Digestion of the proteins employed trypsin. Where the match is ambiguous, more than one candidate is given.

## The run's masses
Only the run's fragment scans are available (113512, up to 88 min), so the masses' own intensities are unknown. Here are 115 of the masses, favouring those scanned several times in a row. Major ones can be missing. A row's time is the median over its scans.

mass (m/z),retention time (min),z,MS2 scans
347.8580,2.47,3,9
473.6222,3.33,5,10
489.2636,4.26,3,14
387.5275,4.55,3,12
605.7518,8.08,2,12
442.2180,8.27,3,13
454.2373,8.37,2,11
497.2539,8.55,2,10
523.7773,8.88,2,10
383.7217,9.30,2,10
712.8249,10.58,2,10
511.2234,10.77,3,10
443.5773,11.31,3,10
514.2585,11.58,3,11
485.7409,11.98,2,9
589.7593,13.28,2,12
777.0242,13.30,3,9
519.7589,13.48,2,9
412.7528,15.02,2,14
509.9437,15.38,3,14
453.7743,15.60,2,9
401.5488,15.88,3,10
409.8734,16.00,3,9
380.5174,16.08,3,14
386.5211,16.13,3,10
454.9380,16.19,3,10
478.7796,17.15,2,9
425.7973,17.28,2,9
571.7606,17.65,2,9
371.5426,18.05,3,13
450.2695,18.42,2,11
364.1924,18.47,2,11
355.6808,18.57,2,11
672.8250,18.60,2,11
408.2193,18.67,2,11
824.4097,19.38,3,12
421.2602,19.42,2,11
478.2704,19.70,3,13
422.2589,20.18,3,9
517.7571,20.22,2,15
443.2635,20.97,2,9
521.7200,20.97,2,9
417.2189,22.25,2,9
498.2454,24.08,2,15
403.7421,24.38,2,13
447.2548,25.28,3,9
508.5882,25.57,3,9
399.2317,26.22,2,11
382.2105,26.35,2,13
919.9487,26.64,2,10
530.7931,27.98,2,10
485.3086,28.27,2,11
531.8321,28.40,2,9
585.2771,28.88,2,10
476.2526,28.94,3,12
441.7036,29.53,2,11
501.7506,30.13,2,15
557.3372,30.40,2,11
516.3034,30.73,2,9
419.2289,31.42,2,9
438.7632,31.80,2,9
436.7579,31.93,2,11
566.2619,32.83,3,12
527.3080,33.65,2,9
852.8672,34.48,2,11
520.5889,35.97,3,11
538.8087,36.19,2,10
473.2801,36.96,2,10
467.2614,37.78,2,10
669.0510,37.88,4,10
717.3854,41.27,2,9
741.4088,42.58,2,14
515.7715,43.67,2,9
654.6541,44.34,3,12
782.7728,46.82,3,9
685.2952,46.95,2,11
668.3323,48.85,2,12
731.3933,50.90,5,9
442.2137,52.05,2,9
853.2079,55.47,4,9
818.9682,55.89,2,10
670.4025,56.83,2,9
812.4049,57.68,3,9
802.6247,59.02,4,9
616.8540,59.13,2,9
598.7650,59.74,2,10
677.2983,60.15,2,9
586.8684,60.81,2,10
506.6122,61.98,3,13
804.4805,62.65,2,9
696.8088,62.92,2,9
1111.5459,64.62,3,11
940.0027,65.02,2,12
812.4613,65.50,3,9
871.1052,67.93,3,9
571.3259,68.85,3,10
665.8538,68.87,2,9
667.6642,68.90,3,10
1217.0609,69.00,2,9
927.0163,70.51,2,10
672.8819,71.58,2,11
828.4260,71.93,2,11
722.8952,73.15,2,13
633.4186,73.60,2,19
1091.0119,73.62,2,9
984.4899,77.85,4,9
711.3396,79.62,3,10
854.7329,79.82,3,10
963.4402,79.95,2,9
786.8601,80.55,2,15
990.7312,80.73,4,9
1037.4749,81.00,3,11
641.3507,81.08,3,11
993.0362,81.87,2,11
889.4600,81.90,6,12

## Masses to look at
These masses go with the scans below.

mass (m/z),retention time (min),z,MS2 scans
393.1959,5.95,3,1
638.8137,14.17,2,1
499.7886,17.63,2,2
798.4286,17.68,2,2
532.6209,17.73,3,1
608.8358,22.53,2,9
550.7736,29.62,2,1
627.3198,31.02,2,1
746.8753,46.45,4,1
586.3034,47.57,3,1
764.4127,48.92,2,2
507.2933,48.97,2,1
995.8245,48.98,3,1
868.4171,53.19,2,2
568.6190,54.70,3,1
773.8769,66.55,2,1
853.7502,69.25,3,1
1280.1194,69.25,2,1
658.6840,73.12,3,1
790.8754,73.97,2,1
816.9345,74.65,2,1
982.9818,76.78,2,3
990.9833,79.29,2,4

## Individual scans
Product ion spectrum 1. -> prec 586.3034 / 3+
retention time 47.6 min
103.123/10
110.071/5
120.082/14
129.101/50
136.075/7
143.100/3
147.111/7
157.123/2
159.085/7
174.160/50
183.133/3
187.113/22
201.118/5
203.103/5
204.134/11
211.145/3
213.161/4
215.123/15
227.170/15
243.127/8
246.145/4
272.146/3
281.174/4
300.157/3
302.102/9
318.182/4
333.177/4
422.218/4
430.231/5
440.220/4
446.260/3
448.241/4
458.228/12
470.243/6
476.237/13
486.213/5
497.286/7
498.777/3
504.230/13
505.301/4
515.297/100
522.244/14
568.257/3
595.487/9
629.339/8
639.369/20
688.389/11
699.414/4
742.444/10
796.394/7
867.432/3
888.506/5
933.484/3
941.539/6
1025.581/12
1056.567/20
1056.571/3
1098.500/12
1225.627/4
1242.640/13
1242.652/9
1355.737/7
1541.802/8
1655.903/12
Proposed sequence: VN[Deamidated]GELWDLERPLEGK isolated at M+1
Certainty: strong
Fragment matches:
129.10 y(1)-H2O+
147.11 y(1)+
204.13 y(2)+
215.12 y(4)-NH3++
333.18 y(3)+
446.26 y(4)+
699.41 y(6)+
796.39 b(14)-H2O++
941.54 y(8)+
1056.57 y(9)+
1225.63 y(10)-NH3+
1242.65 y(10)+
1355.74 y(11)+
1541.80 y(13)+

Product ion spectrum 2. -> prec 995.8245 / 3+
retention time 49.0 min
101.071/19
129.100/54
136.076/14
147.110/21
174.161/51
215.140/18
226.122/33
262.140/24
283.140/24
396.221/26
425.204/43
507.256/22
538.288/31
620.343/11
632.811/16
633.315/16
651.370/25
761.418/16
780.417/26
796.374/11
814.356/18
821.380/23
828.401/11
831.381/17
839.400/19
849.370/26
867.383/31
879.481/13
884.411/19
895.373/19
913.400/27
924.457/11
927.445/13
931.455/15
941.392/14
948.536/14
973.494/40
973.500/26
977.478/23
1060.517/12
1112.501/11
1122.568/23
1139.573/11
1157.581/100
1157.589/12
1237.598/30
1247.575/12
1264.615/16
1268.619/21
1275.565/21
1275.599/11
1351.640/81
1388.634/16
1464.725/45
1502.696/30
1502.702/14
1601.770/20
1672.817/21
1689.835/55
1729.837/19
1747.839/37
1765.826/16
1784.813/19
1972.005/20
Proposed sequence: IEADFIGHNN[Deamidated]YINVVQPSPDGSLAASAGK
Certainty: very weak
Alternatives: IEADFIGHN[Deamidated]NYINVVQPSPDGSLAASAGK (very weak)
Fragment matches (best match):
101.07 Q immonium
136.08 Y immonium
147.11 y(1)+
215.14 a(2)+
761.42 y(9)+
973.49 y(11)+
1060.52 y(12)+
1112.50 b(10)+
1139.57 y(13)-H2O+
1157.58 y(13)+
1247.58 a(11)+
1268.62 y(14)-NH3+
1275.57 b(11)+
1388.63 b(12)+
1502.70 b(13)+
1601.77 b(14)+

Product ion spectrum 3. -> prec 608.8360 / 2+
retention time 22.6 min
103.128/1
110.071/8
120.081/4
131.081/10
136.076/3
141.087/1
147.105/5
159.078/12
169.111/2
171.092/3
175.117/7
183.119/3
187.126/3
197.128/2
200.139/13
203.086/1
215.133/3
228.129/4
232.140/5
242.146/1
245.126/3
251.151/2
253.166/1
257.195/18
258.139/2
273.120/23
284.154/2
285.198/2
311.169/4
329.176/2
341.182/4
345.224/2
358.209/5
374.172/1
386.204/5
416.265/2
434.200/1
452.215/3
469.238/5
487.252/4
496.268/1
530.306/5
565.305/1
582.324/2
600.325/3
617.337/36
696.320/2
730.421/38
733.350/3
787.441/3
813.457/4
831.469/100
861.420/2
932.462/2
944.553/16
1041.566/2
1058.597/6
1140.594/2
Proposed sequence: SANITISNAIGR
Certainty: very strong
Fragment matches:
131.08 a(2)+
159.08 b(2)+
175.12 y(1)+
232.14 y(2)+
245.13 a(3)+
273.12 b(3)+
345.22 y(3)+
358.21 a(4)+
386.20 b(4)+
416.27 y(4)+
469.24 b(5)-H2O+
487.25 b(5)+
530.31 y(5)+
582.32 b(6)-H2O+
617.34 y(6)+
730.42 y(7)+
813.46 y(8)-H2O+
831.47 y(8)+
944.55 y(9)+
1041.57 y(10)-NH3+
1058.60 y(10)+

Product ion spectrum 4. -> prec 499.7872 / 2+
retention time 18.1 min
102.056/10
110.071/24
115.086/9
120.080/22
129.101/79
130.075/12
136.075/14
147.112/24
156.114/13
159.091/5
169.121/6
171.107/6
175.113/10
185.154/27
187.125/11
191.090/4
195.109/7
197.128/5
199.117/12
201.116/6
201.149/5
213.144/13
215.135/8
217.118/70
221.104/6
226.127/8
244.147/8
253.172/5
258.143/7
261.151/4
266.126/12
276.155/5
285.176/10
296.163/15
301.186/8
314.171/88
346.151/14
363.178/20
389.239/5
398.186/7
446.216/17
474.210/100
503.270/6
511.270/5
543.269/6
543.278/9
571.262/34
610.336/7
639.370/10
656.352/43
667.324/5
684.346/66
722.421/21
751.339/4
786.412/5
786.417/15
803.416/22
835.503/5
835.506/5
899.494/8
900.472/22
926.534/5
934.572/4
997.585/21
Proposed sequence: VLM[Oxidation]HIIEK
Certainty: strong
Fragment matches:
102.06 E immonium
110.07 H immonium
129.10 y(1)-H2O+
147.11 y(1)+
258.14 y(2)-H2O+
276.16 y(2)+
389.24 y(3)+
610.34 b(5)+
722.42 y(6)-CH4SO+
786.42 y(6)+
835.50 y(7)-CH4SO+
899.49 y(7)+

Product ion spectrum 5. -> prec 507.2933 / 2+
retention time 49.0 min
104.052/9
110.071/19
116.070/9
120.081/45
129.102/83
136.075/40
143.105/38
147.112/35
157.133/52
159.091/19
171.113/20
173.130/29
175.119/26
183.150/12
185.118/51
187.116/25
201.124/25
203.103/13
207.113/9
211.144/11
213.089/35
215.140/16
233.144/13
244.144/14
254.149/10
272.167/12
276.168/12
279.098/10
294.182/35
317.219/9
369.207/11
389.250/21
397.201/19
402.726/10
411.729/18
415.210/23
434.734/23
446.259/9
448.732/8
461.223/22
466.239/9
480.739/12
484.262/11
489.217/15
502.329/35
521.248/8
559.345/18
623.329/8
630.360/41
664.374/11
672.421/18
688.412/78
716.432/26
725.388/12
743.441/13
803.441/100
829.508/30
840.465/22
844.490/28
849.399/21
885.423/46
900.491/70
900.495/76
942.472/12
Proposed sequence: IPDWLLTR
Certainty: very strong
Fragment matches:
159.09 W immonium
175.12 y(1)+
183.15 a(2)+
211.14 b(2)+
276.17 y(2)+
389.25 y(3)+
502.33 y(4)+
688.41 y(5)+
803.44 y(6)+
900.50 y(7)+

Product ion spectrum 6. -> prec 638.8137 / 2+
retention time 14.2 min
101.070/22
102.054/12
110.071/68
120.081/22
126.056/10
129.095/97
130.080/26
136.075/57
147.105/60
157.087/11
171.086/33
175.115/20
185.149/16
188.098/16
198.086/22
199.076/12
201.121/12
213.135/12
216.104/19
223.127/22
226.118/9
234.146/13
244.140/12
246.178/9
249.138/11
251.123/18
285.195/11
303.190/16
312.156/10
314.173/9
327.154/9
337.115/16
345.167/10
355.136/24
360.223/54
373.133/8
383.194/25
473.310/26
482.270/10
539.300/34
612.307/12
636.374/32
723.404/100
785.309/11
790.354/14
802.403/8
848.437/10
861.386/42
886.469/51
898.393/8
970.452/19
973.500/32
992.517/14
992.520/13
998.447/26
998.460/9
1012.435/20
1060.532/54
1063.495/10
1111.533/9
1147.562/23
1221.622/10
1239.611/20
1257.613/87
Proposed sequence: QSSSYSYIGGVK isolated at M+1
Certainty: very strong
Fragment matches:
101.07 a(1)+
136.08 Y immonium
198.09 b(2)-H2O+
246.18 y(2)+
285.20 y(3)-H2O+
360.22 y(4)+
373.13 b(4)-NH3+
473.31 y(5)+
636.37 y(6)+
723.40 y(7)+
785.31 b(7)-H2O+
886.47 y(8)+
898.39 b(8)-H2O+
973.50 y(9)+
1012.44 b(10)-H2O+
1060.53 y(10)+
1147.56 y(11)+

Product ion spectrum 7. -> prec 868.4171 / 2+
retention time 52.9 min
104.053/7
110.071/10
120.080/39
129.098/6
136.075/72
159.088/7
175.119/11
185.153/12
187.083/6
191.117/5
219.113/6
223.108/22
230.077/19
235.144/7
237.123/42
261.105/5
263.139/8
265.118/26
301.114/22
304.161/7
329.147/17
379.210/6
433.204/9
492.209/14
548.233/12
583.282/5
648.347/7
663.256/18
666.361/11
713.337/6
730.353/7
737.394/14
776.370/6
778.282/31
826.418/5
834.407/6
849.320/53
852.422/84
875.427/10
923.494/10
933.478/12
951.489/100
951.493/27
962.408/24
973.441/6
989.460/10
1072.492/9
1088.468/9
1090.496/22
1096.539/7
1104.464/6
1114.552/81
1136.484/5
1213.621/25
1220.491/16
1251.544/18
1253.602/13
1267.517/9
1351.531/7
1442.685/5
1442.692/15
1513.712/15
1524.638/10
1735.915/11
Proposed sequence: HQLSSLADVYVNDAFG
Certainty: very strong
Fragment matches:
110.07 H immonium
120.08 F immonium
136.08 Y immonium
191.12 int(AF-CO)
219.11 int(AF)
223.11 y(2)+
230.08 int(ND)
235.14 int(VY-CO)
263.14 int(VY)
301.11 int(NDA)
329.15 int(VND)
379.21 b(3)+
492.21 int(YVND)
648.35 b(6)-H2O+
666.36 b(6)+
713.34 b(13)-NH3++
737.39 b(7)+
834.41 b(8)-H2O+
852.42 b(8)+
923.49 a(9)+
933.48 b(9)-H2O+
951.49 b(9)+
1096.54 b(10)-H2O+
1114.55 b(10)+
1213.62 b(11)+
1442.69 b(13)+

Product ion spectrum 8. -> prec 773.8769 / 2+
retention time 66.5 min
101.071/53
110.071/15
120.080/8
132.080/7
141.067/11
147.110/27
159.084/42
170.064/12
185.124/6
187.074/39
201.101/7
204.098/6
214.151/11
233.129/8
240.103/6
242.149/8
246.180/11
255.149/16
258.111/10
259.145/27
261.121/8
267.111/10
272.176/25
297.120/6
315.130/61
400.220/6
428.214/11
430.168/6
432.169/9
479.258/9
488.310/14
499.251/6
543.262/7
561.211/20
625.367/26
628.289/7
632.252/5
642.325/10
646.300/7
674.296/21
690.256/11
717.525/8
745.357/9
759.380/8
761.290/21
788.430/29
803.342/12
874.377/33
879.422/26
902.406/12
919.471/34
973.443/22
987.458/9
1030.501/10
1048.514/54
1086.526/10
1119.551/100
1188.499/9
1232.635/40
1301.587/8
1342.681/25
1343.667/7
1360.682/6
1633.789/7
Proposed sequence: GEQLAEMYHELVK
Certainty: strong
Fragment matches:
101.07 Q immonium
110.07 H immonium
242.15 int(QL)
246.18 y(2)+
258.11 int(EQ)
267.11 int(HE)
297.12 b(3)-H2O+
315.13 b(3)+
400.22 a(4)+
428.21 b(4)+
432.17 int(MYH)
479.26 int(HELV)
488.31 y(4)+
499.25 b(5)+
561.21 int(EMYH)
625.37 y(5)+
628.29 b(6)+
788.43 y(6)+
919.47 y(7)+
1030.50 y(8)-H2O+
1048.51 y(8)+
1119.55 y(9)+
1188.50 b(10)+
1232.64 y(10)+
1301.59 b(11)+
1342.68 y(11)-H2O+
1343.67 y(11)-NH3+
1360.68 y(11)+

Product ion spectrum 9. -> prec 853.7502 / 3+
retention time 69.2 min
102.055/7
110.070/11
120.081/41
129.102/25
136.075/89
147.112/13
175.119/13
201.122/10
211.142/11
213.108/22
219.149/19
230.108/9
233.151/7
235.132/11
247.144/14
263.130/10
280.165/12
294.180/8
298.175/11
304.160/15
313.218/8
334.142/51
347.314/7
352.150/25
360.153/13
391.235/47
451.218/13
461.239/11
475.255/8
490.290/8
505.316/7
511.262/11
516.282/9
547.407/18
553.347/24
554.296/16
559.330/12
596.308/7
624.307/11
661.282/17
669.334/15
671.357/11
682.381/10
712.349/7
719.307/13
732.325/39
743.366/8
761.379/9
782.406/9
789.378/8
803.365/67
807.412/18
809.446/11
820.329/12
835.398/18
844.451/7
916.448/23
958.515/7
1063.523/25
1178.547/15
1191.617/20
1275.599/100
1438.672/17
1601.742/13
Proposed sequence: STYVPLPSIYYPDFIAANQDER
Certainty: very strong
Fragment matches:
102.06 E immonium
120.08 F immonium
136.08 Y immonium
175.12 y(1)+
201.12 int(SI)
280.17 int(LPS-H2O)
298.18 int(LPS)
304.16 y(2)+
334.14 b(3)-H2O+
352.15 b(3)+
360.15 int(PDF)
451.22 b(4)+
461.24 int(TYVP)
624.31 int(PSIYY)
661.28 y(5)+
732.33 y(6)+
803.37 y(7)+
916.45 y(8)+
958.52 b(9)+
1063.52 y(9)+
1178.55 y(10)+
1275.60 y(11)+
1438.67 y(12)+
1601.74 y(13)+

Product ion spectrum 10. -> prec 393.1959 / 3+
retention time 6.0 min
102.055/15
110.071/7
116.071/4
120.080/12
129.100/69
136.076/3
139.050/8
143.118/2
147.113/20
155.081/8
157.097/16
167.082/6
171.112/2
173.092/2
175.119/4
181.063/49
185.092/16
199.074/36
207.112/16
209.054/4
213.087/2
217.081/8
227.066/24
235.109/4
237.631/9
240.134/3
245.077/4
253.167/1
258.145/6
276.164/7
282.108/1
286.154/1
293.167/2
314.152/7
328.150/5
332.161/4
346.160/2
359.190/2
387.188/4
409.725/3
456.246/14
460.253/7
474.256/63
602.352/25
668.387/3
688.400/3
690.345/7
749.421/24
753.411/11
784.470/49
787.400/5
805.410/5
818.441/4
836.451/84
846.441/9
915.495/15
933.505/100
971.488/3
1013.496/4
Proposed sequence: EDPSFKPTEK
Certainty: very strong
Fragment matches:
102.06 a(1)+
120.08 F immonium
147.11 y(1)+
157.10 int(PS-CO)
167.08 int(PS-H2O)
185.09 int(PS)
207.11 int(SF-CO)
213.09 int(DP)
217.08 a(2)+
227.07 b(2)-H2O+
235.11 int(SF)
237.63 y(4)++
245.08 b(2)+
258.15 y(2)-H2O+
293.17 y(5)-NH3++
314.15 int(PSF-H2O)
328.15 int(PTE)
332.16 int(PSF)
359.19 y(3)-H2O+
409.73 y(7)-H2O++
456.25 y(4)-H2O+
460.25 int(PSFK)
474.26 y(4)+
602.35 y(5)+
749.42 y(6)+
818.44 y(7)-H2O+
836.45 y(7)+
915.50 y(8)-H2O+
933.51 y(8)+

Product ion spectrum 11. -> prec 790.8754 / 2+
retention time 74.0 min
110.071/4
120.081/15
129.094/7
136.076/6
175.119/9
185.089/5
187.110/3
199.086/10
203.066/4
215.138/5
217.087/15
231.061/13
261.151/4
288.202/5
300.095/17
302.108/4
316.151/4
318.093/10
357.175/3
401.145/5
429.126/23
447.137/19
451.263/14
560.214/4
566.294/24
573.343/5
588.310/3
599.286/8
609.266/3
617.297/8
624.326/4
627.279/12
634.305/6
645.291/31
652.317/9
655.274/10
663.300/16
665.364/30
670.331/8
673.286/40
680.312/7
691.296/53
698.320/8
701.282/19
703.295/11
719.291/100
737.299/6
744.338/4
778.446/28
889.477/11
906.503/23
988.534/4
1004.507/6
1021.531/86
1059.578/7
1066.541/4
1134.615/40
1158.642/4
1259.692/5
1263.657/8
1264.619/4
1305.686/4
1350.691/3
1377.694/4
Proposed sequence: DDSEIDQLVDYLR
Certainty: very strong
Fragment matches:
136.08 Y immonium
175.12 y(1)+
203.07 a(2)+
231.06 b(2)+
288.20 y(2)+
318.09 b(3)+
357.18 int(IDQ)
429.13 b(4)-H2O+
447.14 b(4)+
451.26 y(3)+
566.29 y(4)+
665.36 y(5)+
778.45 y(6)+
889.48 y(7)-NH3+
906.50 y(7)+
1004.51 y(8)-NH3+
1021.53 y(8)+
1134.62 y(9)+
1263.66 y(10)+
1350.69 y(11)+

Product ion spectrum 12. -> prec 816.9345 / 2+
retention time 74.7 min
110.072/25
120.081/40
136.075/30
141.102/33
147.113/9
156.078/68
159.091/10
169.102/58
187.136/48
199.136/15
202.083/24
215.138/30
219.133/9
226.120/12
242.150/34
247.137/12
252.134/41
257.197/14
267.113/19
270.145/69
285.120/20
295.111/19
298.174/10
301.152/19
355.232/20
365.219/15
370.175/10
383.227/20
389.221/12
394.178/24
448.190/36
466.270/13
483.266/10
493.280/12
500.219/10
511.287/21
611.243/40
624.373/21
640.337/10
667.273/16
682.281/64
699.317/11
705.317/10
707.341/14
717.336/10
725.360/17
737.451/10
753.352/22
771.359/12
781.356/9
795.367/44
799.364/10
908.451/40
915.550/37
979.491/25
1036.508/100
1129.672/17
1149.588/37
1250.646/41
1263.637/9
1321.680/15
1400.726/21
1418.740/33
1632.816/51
Proposed sequence: ITPATLGALIAYYEH
Certainty: very strong
Fragment matches:
110.07 H immonium
136.08 Y immonium
156.08 y(1)+
215.14 b(2)+
242.15 int(LGA)
252.13 int(TPA-H2O)
267.11 y(2)-H2O+
270.15 int(TPA)
285.12 y(2)+
355.23 a(4)+
365.22 b(4)-H2O+
383.23 b(4)+
448.19 y(3)+
466.27 b(5)-H2O+
511.29 int(PATLGA)
611.24 y(4)+
682.28 y(5)+
795.37 y(6)+
908.45 y(7)+
979.49 y(8)+
1036.51 y(9)+
1149.59 y(10)+
1250.65 y(11)+
1321.68 y(12)+
1400.73 y(13)-H2O+
1418.74 y(13)+

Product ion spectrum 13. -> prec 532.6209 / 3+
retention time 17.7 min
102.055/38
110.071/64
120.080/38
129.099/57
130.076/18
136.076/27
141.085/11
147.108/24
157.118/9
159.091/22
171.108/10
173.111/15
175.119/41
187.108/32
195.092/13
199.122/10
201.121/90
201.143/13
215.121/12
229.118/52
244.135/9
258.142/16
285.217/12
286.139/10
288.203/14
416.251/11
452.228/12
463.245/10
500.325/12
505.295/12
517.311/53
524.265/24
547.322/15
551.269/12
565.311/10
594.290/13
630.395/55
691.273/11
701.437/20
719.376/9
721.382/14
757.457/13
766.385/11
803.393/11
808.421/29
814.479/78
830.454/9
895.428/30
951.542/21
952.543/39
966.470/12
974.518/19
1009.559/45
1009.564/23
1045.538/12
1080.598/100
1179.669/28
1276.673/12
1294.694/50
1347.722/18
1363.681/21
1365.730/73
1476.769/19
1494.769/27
Proposed sequence: NVTHISNEALTQIR
Certainty: very strong
Fragment matches:
102.06 E immonium
110.07 H immonium
175.12 y(1)+
288.20 y(2)+
452.23 b(4)+
517.31 y(4)+
565.31 b(5)+
630.40 y(5)+
701.44 y(6)+
766.39 b(7)+
895.43 b(8)+
966.47 b(9)+
1365.73 y(12)-NH3+

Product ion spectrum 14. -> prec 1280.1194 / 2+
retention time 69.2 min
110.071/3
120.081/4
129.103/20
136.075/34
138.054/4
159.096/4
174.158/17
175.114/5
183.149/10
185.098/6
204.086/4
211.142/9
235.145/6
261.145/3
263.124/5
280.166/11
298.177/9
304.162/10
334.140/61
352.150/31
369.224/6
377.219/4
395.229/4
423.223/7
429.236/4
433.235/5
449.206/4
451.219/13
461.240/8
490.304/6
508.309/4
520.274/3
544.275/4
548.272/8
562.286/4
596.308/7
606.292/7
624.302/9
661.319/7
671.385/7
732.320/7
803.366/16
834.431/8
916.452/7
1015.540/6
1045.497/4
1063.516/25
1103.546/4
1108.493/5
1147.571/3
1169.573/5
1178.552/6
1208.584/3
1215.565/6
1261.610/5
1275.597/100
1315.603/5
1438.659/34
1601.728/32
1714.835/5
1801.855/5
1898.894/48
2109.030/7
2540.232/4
The same neutral mass as scan 9, at another charge and at about the same time. Shared peaks include that scan's y(2)+, y(7)+, y(8)+, y(9)+, y(10)+, y(11)+, y(12)+ and y(13)+.
Proposed sequence: STYVPLPSIYYPDFIAANQDER
Certainty: very strong
Fragment matches:
120.08 F immonium
136.08 Y immonium
183.15 int(PL-CO)
211.14 int(PL)
280.17 int(LPS-H2O)
298.18 int(LPS)
304.16 y(2)+
334.14 b(3)-H2O+
352.15 b(3)+
395.23 int(PLPS)
423.22 a(4)+
451.22 b(4)+
461.24 int(TYVP)
520.27 a(5)+
544.28 int(PDFIA)
548.27 b(5)+
624.30 int(PSIYY)
803.37 y(7)+
916.45 y(8)+
1063.52 y(9)+
1178.55 y(10)+
1275.60 y(11)+
1438.66 y(12)+
1601.73 y(13)+
1801.86 y(15)+
1898.89 y(16)+
2109.03 y(18)+

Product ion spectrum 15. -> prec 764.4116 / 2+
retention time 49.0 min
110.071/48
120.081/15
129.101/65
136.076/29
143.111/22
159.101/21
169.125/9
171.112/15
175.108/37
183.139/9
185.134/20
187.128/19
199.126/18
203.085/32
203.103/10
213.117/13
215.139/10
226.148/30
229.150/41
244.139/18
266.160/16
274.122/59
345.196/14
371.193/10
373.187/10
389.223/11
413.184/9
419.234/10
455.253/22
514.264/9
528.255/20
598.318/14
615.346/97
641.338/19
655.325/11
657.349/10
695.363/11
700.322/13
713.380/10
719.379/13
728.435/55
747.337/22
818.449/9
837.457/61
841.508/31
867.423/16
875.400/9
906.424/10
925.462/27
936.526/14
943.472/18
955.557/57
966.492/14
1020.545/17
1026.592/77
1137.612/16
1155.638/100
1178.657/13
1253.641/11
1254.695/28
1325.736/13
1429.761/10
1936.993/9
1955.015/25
Proposed sequence: MAAVEANLLPETLR
Certainty: very strong
Fragment matches:
203.09 b(2)+
274.12 b(3)+
345.20 a(4)+
371.19 int(AAVE)
373.19 b(4)+
598.32 y(5)-NH3+
615.35 y(5)+
728.44 y(6)+
841.51 y(7)+
955.56 y(8)+
1026.59 y(9)+
1137.61 y(10)-H2O+
1155.64 y(10)+
1254.70 y(11)+
1325.74 y(12)+

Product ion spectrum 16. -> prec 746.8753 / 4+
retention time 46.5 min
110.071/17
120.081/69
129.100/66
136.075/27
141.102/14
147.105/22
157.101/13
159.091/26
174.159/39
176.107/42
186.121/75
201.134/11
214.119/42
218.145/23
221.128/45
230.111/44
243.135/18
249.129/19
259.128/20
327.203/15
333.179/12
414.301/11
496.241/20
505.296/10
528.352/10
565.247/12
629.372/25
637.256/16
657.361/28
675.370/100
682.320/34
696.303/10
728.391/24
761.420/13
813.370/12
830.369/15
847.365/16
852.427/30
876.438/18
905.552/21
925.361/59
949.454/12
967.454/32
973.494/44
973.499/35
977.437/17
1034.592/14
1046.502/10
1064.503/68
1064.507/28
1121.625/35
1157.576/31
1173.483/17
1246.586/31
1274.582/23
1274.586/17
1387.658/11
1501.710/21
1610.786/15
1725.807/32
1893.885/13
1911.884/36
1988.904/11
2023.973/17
Proposed sequence: IEADFIGHNNYINVVQPSPDGSLAASAGK
Certainty: strong
Fragment matches:
110.07 H immonium
120.08 F immonium
136.08 Y immonium
243.14 b(2)+
761.42 y(9)+
876.44 y(10)+
973.49 y(11)+
1046.50 b(19)-NH3++
1157.58 y(13)+
1246.59 a(11)+
1274.58 b(11)+
1387.66 b(12)+
1501.71 b(13)+

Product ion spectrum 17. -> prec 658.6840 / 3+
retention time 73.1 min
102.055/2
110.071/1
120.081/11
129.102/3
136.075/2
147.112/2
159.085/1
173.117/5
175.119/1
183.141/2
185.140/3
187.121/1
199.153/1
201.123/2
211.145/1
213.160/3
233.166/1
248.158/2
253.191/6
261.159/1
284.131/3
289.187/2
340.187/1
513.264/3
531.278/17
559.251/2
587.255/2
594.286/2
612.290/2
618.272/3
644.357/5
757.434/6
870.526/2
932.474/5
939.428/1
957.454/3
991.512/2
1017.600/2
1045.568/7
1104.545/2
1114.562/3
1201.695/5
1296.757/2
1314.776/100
Proposed sequence: TAGSSVDPIEFILIPGETK
Certainty: strong
Fragment matches:
102.06 E immonium
120.08 F immonium
129.10 y(1)-H2O+
147.11 y(1)+
248.16 y(2)+
340.19 int(PIE)
513.26 y(5)-H2O+
531.28 y(5)+
618.27 b(7)+
644.36 y(6)+
757.43 y(7)+
870.53 y(8)+
939.43 b(10)-H2O+
957.45 b(10)+
1017.60 y(9)+

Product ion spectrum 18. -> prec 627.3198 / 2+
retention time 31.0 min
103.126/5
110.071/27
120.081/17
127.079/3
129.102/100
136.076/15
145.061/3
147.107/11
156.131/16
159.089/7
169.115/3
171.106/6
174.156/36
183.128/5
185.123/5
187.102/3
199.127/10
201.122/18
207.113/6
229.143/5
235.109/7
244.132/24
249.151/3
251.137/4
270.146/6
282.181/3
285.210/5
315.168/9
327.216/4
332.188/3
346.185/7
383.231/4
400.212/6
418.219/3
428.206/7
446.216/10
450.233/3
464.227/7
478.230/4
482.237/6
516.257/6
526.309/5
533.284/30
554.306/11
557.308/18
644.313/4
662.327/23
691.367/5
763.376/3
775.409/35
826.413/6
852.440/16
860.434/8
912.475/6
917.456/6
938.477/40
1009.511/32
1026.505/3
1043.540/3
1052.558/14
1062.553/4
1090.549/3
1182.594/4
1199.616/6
Proposed sequence: SGVAYIEPNFR isolated at M+1
Certainty: very strong
Fragment matches:
120.08 F immonium
136.08 Y immonium
145.06 b(2)+
244.13 b(3)+
315.17 b(4)+
418.22 y(3)-H2O+
450.23 a(5)+
478.23 b(5)+
516.26 y(4)-NH3+
533.28 y(4)+
644.31 y(5)-H2O+
662.33 y(5)+
775.41 y(6)+
938.48 y(7)+
1009.51 y(8)+

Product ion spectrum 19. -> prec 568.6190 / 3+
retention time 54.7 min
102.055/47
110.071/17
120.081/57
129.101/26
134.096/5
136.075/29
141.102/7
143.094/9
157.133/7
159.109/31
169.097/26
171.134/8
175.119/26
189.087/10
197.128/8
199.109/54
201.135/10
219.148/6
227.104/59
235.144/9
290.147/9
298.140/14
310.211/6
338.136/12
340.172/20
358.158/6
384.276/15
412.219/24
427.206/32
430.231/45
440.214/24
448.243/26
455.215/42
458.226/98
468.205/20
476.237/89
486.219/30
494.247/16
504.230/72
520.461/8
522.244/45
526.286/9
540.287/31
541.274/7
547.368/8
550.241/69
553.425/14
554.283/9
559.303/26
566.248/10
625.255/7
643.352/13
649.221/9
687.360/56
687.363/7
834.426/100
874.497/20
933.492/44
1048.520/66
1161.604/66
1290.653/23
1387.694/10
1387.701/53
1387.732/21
Proposed sequence: VSEPELDVFFLHDR isolated at M+1
Certainty: very strong
Fragment matches:
102.06 E immonium
110.07 H immonium
120.08 F immonium
169.10 b(2)-H2O+
175.12 y(1)+
290.15 y(2)+
298.14 b(3)-H2O+
358.16 int(ELD)
427.21 y(3)+
455.22 int(PELD)
540.29 y(4)+
554.28 int(PELDV)
687.36 y(5)+
834.43 y(6)+
933.49 y(7)+
1048.52 y(8)+
1161.60 y(9)+
1290.65 y(10)+
1387.70 y(11)+

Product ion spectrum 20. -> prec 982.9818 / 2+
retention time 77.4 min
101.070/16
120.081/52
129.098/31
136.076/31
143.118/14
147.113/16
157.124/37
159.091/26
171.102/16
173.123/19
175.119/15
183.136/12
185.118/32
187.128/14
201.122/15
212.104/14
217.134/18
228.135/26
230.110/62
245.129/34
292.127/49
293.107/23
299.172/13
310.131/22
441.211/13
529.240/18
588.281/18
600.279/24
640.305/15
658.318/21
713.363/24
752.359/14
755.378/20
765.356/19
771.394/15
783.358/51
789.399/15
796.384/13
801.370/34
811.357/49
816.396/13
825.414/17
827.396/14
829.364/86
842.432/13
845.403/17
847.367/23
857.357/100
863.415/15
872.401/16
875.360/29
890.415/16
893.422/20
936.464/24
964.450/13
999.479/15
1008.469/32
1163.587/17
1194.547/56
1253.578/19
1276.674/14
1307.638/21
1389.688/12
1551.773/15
Proposed sequence: AINDPFISVDYAAYMFK
Certainty: very strong
Fragment matches:
120.08 F immonium
136.08 Y immonium
147.11 y(1)+
299.17 b(3)+
588.28 y(4)+
640.31 b(6)-H2O+
658.32 b(6)+
771.39 b(7)+
893.42 y(7)+
1194.55 y(10)+
1307.64 y(11)+
1551.77 y(13)+

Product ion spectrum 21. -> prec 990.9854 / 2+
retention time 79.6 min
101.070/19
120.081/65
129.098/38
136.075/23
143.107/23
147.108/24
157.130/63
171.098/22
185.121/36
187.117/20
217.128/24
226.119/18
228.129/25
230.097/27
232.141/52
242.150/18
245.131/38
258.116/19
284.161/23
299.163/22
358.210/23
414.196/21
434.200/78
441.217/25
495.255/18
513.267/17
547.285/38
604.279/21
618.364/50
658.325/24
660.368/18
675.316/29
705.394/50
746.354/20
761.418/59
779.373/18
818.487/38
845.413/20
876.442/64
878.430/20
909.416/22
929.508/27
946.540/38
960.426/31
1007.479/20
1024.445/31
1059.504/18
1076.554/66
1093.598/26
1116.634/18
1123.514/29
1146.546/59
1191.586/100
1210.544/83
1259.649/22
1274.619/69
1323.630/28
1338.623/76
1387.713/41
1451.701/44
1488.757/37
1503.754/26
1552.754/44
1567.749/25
Compared with scan 20, this peptide measures about 16.01 Da heavier. Shared peaks include that scan's b(6)+. Moved by the same mass: scan 20's y(4)+ to 604.28, y(7)+ to 909.42, y(10)+ to 1210.54, y(11)+ to 1323.63, y(13)+ to 1567.75.
Proposed sequence: AINDPFISVDYAAYM[Oxidation]FK
Certainty: strong
Fragment matches:
120.08 F immonium
136.08 Y immonium
414.20 b(4)+
441.22 y(3)+
604.28 y(4)+
658.33 b(6)+
675.32 y(5)+
746.35 y(6)+
845.41 y(7)-CH4SO+
909.42 y(7)+
1024.45 y(8)+
1123.51 y(9)+
1146.55 y(10)-CH4SO+
1210.54 y(10)+
1323.63 y(11)+
1503.75 y(13)-CH4SO+
1567.75 y(13)+

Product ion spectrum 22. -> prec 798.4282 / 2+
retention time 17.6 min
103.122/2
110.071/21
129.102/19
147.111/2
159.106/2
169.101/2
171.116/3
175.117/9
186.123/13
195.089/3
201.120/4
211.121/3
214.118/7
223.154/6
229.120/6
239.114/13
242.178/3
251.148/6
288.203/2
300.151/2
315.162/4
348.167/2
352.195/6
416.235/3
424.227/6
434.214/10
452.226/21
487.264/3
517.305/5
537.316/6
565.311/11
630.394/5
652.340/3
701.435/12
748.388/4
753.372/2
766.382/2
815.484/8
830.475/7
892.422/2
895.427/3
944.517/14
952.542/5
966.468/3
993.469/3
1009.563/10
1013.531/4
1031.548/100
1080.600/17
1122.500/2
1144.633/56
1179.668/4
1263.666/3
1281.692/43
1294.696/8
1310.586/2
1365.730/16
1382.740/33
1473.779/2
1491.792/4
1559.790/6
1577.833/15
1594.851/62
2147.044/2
Same neutral mass as scan 13, in a different charge state and at about the same time. Recurring here: that scan's b(7)+, b(8)+, b(9)+, y(1)+, y(2)+, y(4)+, y(5)+ and y(6)+.
Proposed sequence: NVTHISNEALTQIR
Certainty: very strong
Fragment matches:
110.07 H immonium
175.12 y(1)+
186.12 a(2)+
211.12 int(TH-CO)
214.12 b(2)+
223.15 int(HI-CO)
239.11 int(TH)
251.15 int(HI)
288.20 y(2)+
315.16 b(3)+
352.20 int(THI)
424.23 a(4)+
434.21 b(4)-H2O+
452.23 b(4)+
517.31 y(4)+
537.32 a(5)+
565.31 b(5)+
630.39 y(5)+
652.34 b(6)+
701.44 y(6)+
766.38 b(7)+
830.48 y(7)+
895.43 b(8)+
944.52 y(8)+
966.47 b(9)+
1013.53 y(9)-H2O+
1031.55 y(9)+
1144.63 y(10)+
1263.67 y(11)-H2O+
1281.69 y(11)+
1365.73 y(12)-NH3+
1382.74 y(12)+
Probably co-isolated: SVVSTETFEEPSQR (2+), giving y(4)+ 487.26, y(7)+ 892.42, y(8)+ 993.47, y(9)+ 1122.50, y(11)+ 1310.59

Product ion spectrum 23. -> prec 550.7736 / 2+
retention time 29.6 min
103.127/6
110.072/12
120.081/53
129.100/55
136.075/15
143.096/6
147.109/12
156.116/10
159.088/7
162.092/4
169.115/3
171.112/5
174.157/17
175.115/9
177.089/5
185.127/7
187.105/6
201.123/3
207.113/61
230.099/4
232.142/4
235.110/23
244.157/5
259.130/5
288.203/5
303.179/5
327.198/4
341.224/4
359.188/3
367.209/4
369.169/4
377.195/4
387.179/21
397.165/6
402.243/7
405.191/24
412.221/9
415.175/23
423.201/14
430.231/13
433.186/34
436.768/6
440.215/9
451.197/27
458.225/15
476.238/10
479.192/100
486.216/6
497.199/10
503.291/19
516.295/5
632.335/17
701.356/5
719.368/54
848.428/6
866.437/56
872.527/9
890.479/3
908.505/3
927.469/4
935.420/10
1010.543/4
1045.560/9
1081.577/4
Proposed sequence: SFFSETVAGR
Certainty: very strong
Fragment matches:
120.08 F immonium
207.11 a(2)+
232.14 y(2)+
235.11 b(2)+
303.18 y(3)+
402.24 y(4)+
451.20 b(4)-H2O+
503.29 y(5)+
632.34 y(6)+
701.36 y(7)-H2O+
719.37 y(7)+
848.43 y(8)-H2O+
866.44 y(8)+

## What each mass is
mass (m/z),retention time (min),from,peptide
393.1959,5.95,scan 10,EDPSFKPTEK
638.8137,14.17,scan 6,QSSSYSYIGGVK isolated at M+1
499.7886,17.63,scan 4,VLM[Oxidation]HIIEK
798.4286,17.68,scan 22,NVTHISNEALTQIR
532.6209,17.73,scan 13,NVTHISNEALTQIR
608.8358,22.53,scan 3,SANITISNAIGR
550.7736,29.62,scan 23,SFFSETVAGR
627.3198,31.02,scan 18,SGVAYIEPNFR isolated at M+1
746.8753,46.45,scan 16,IEADFIGHNNYINVVQPSPDGSLAASAGK
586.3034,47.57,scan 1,VN[Deamidated]GELWDLERPLEGK isolated at M+1
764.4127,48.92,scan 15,MAAVEANLLPETLR
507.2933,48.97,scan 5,IPDWLLTR
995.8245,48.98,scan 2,IEADFIGHNN[Deamidated]YINVVQPSPDGSLAASAGK (only a guess)
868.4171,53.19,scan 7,HQLSSLADVYVNDAFG
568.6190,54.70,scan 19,VSEPELDVFFLHDR isolated at M+1
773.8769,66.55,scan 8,GEQLAEMYHELVK
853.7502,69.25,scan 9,STYVPLPSIYYPDFIAANQDER
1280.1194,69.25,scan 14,STYVPLPSIYYPDFIAANQDER
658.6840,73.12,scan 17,TAGSSVDPIEFILIPGETK
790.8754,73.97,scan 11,DDSEIDQLVDYLR
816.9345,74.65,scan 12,ITPATLGALIAYYEH
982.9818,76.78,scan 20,AINDPFISVDYAAYMFK
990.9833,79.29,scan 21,AINDPFISVDYAAYM[Oxidation]FK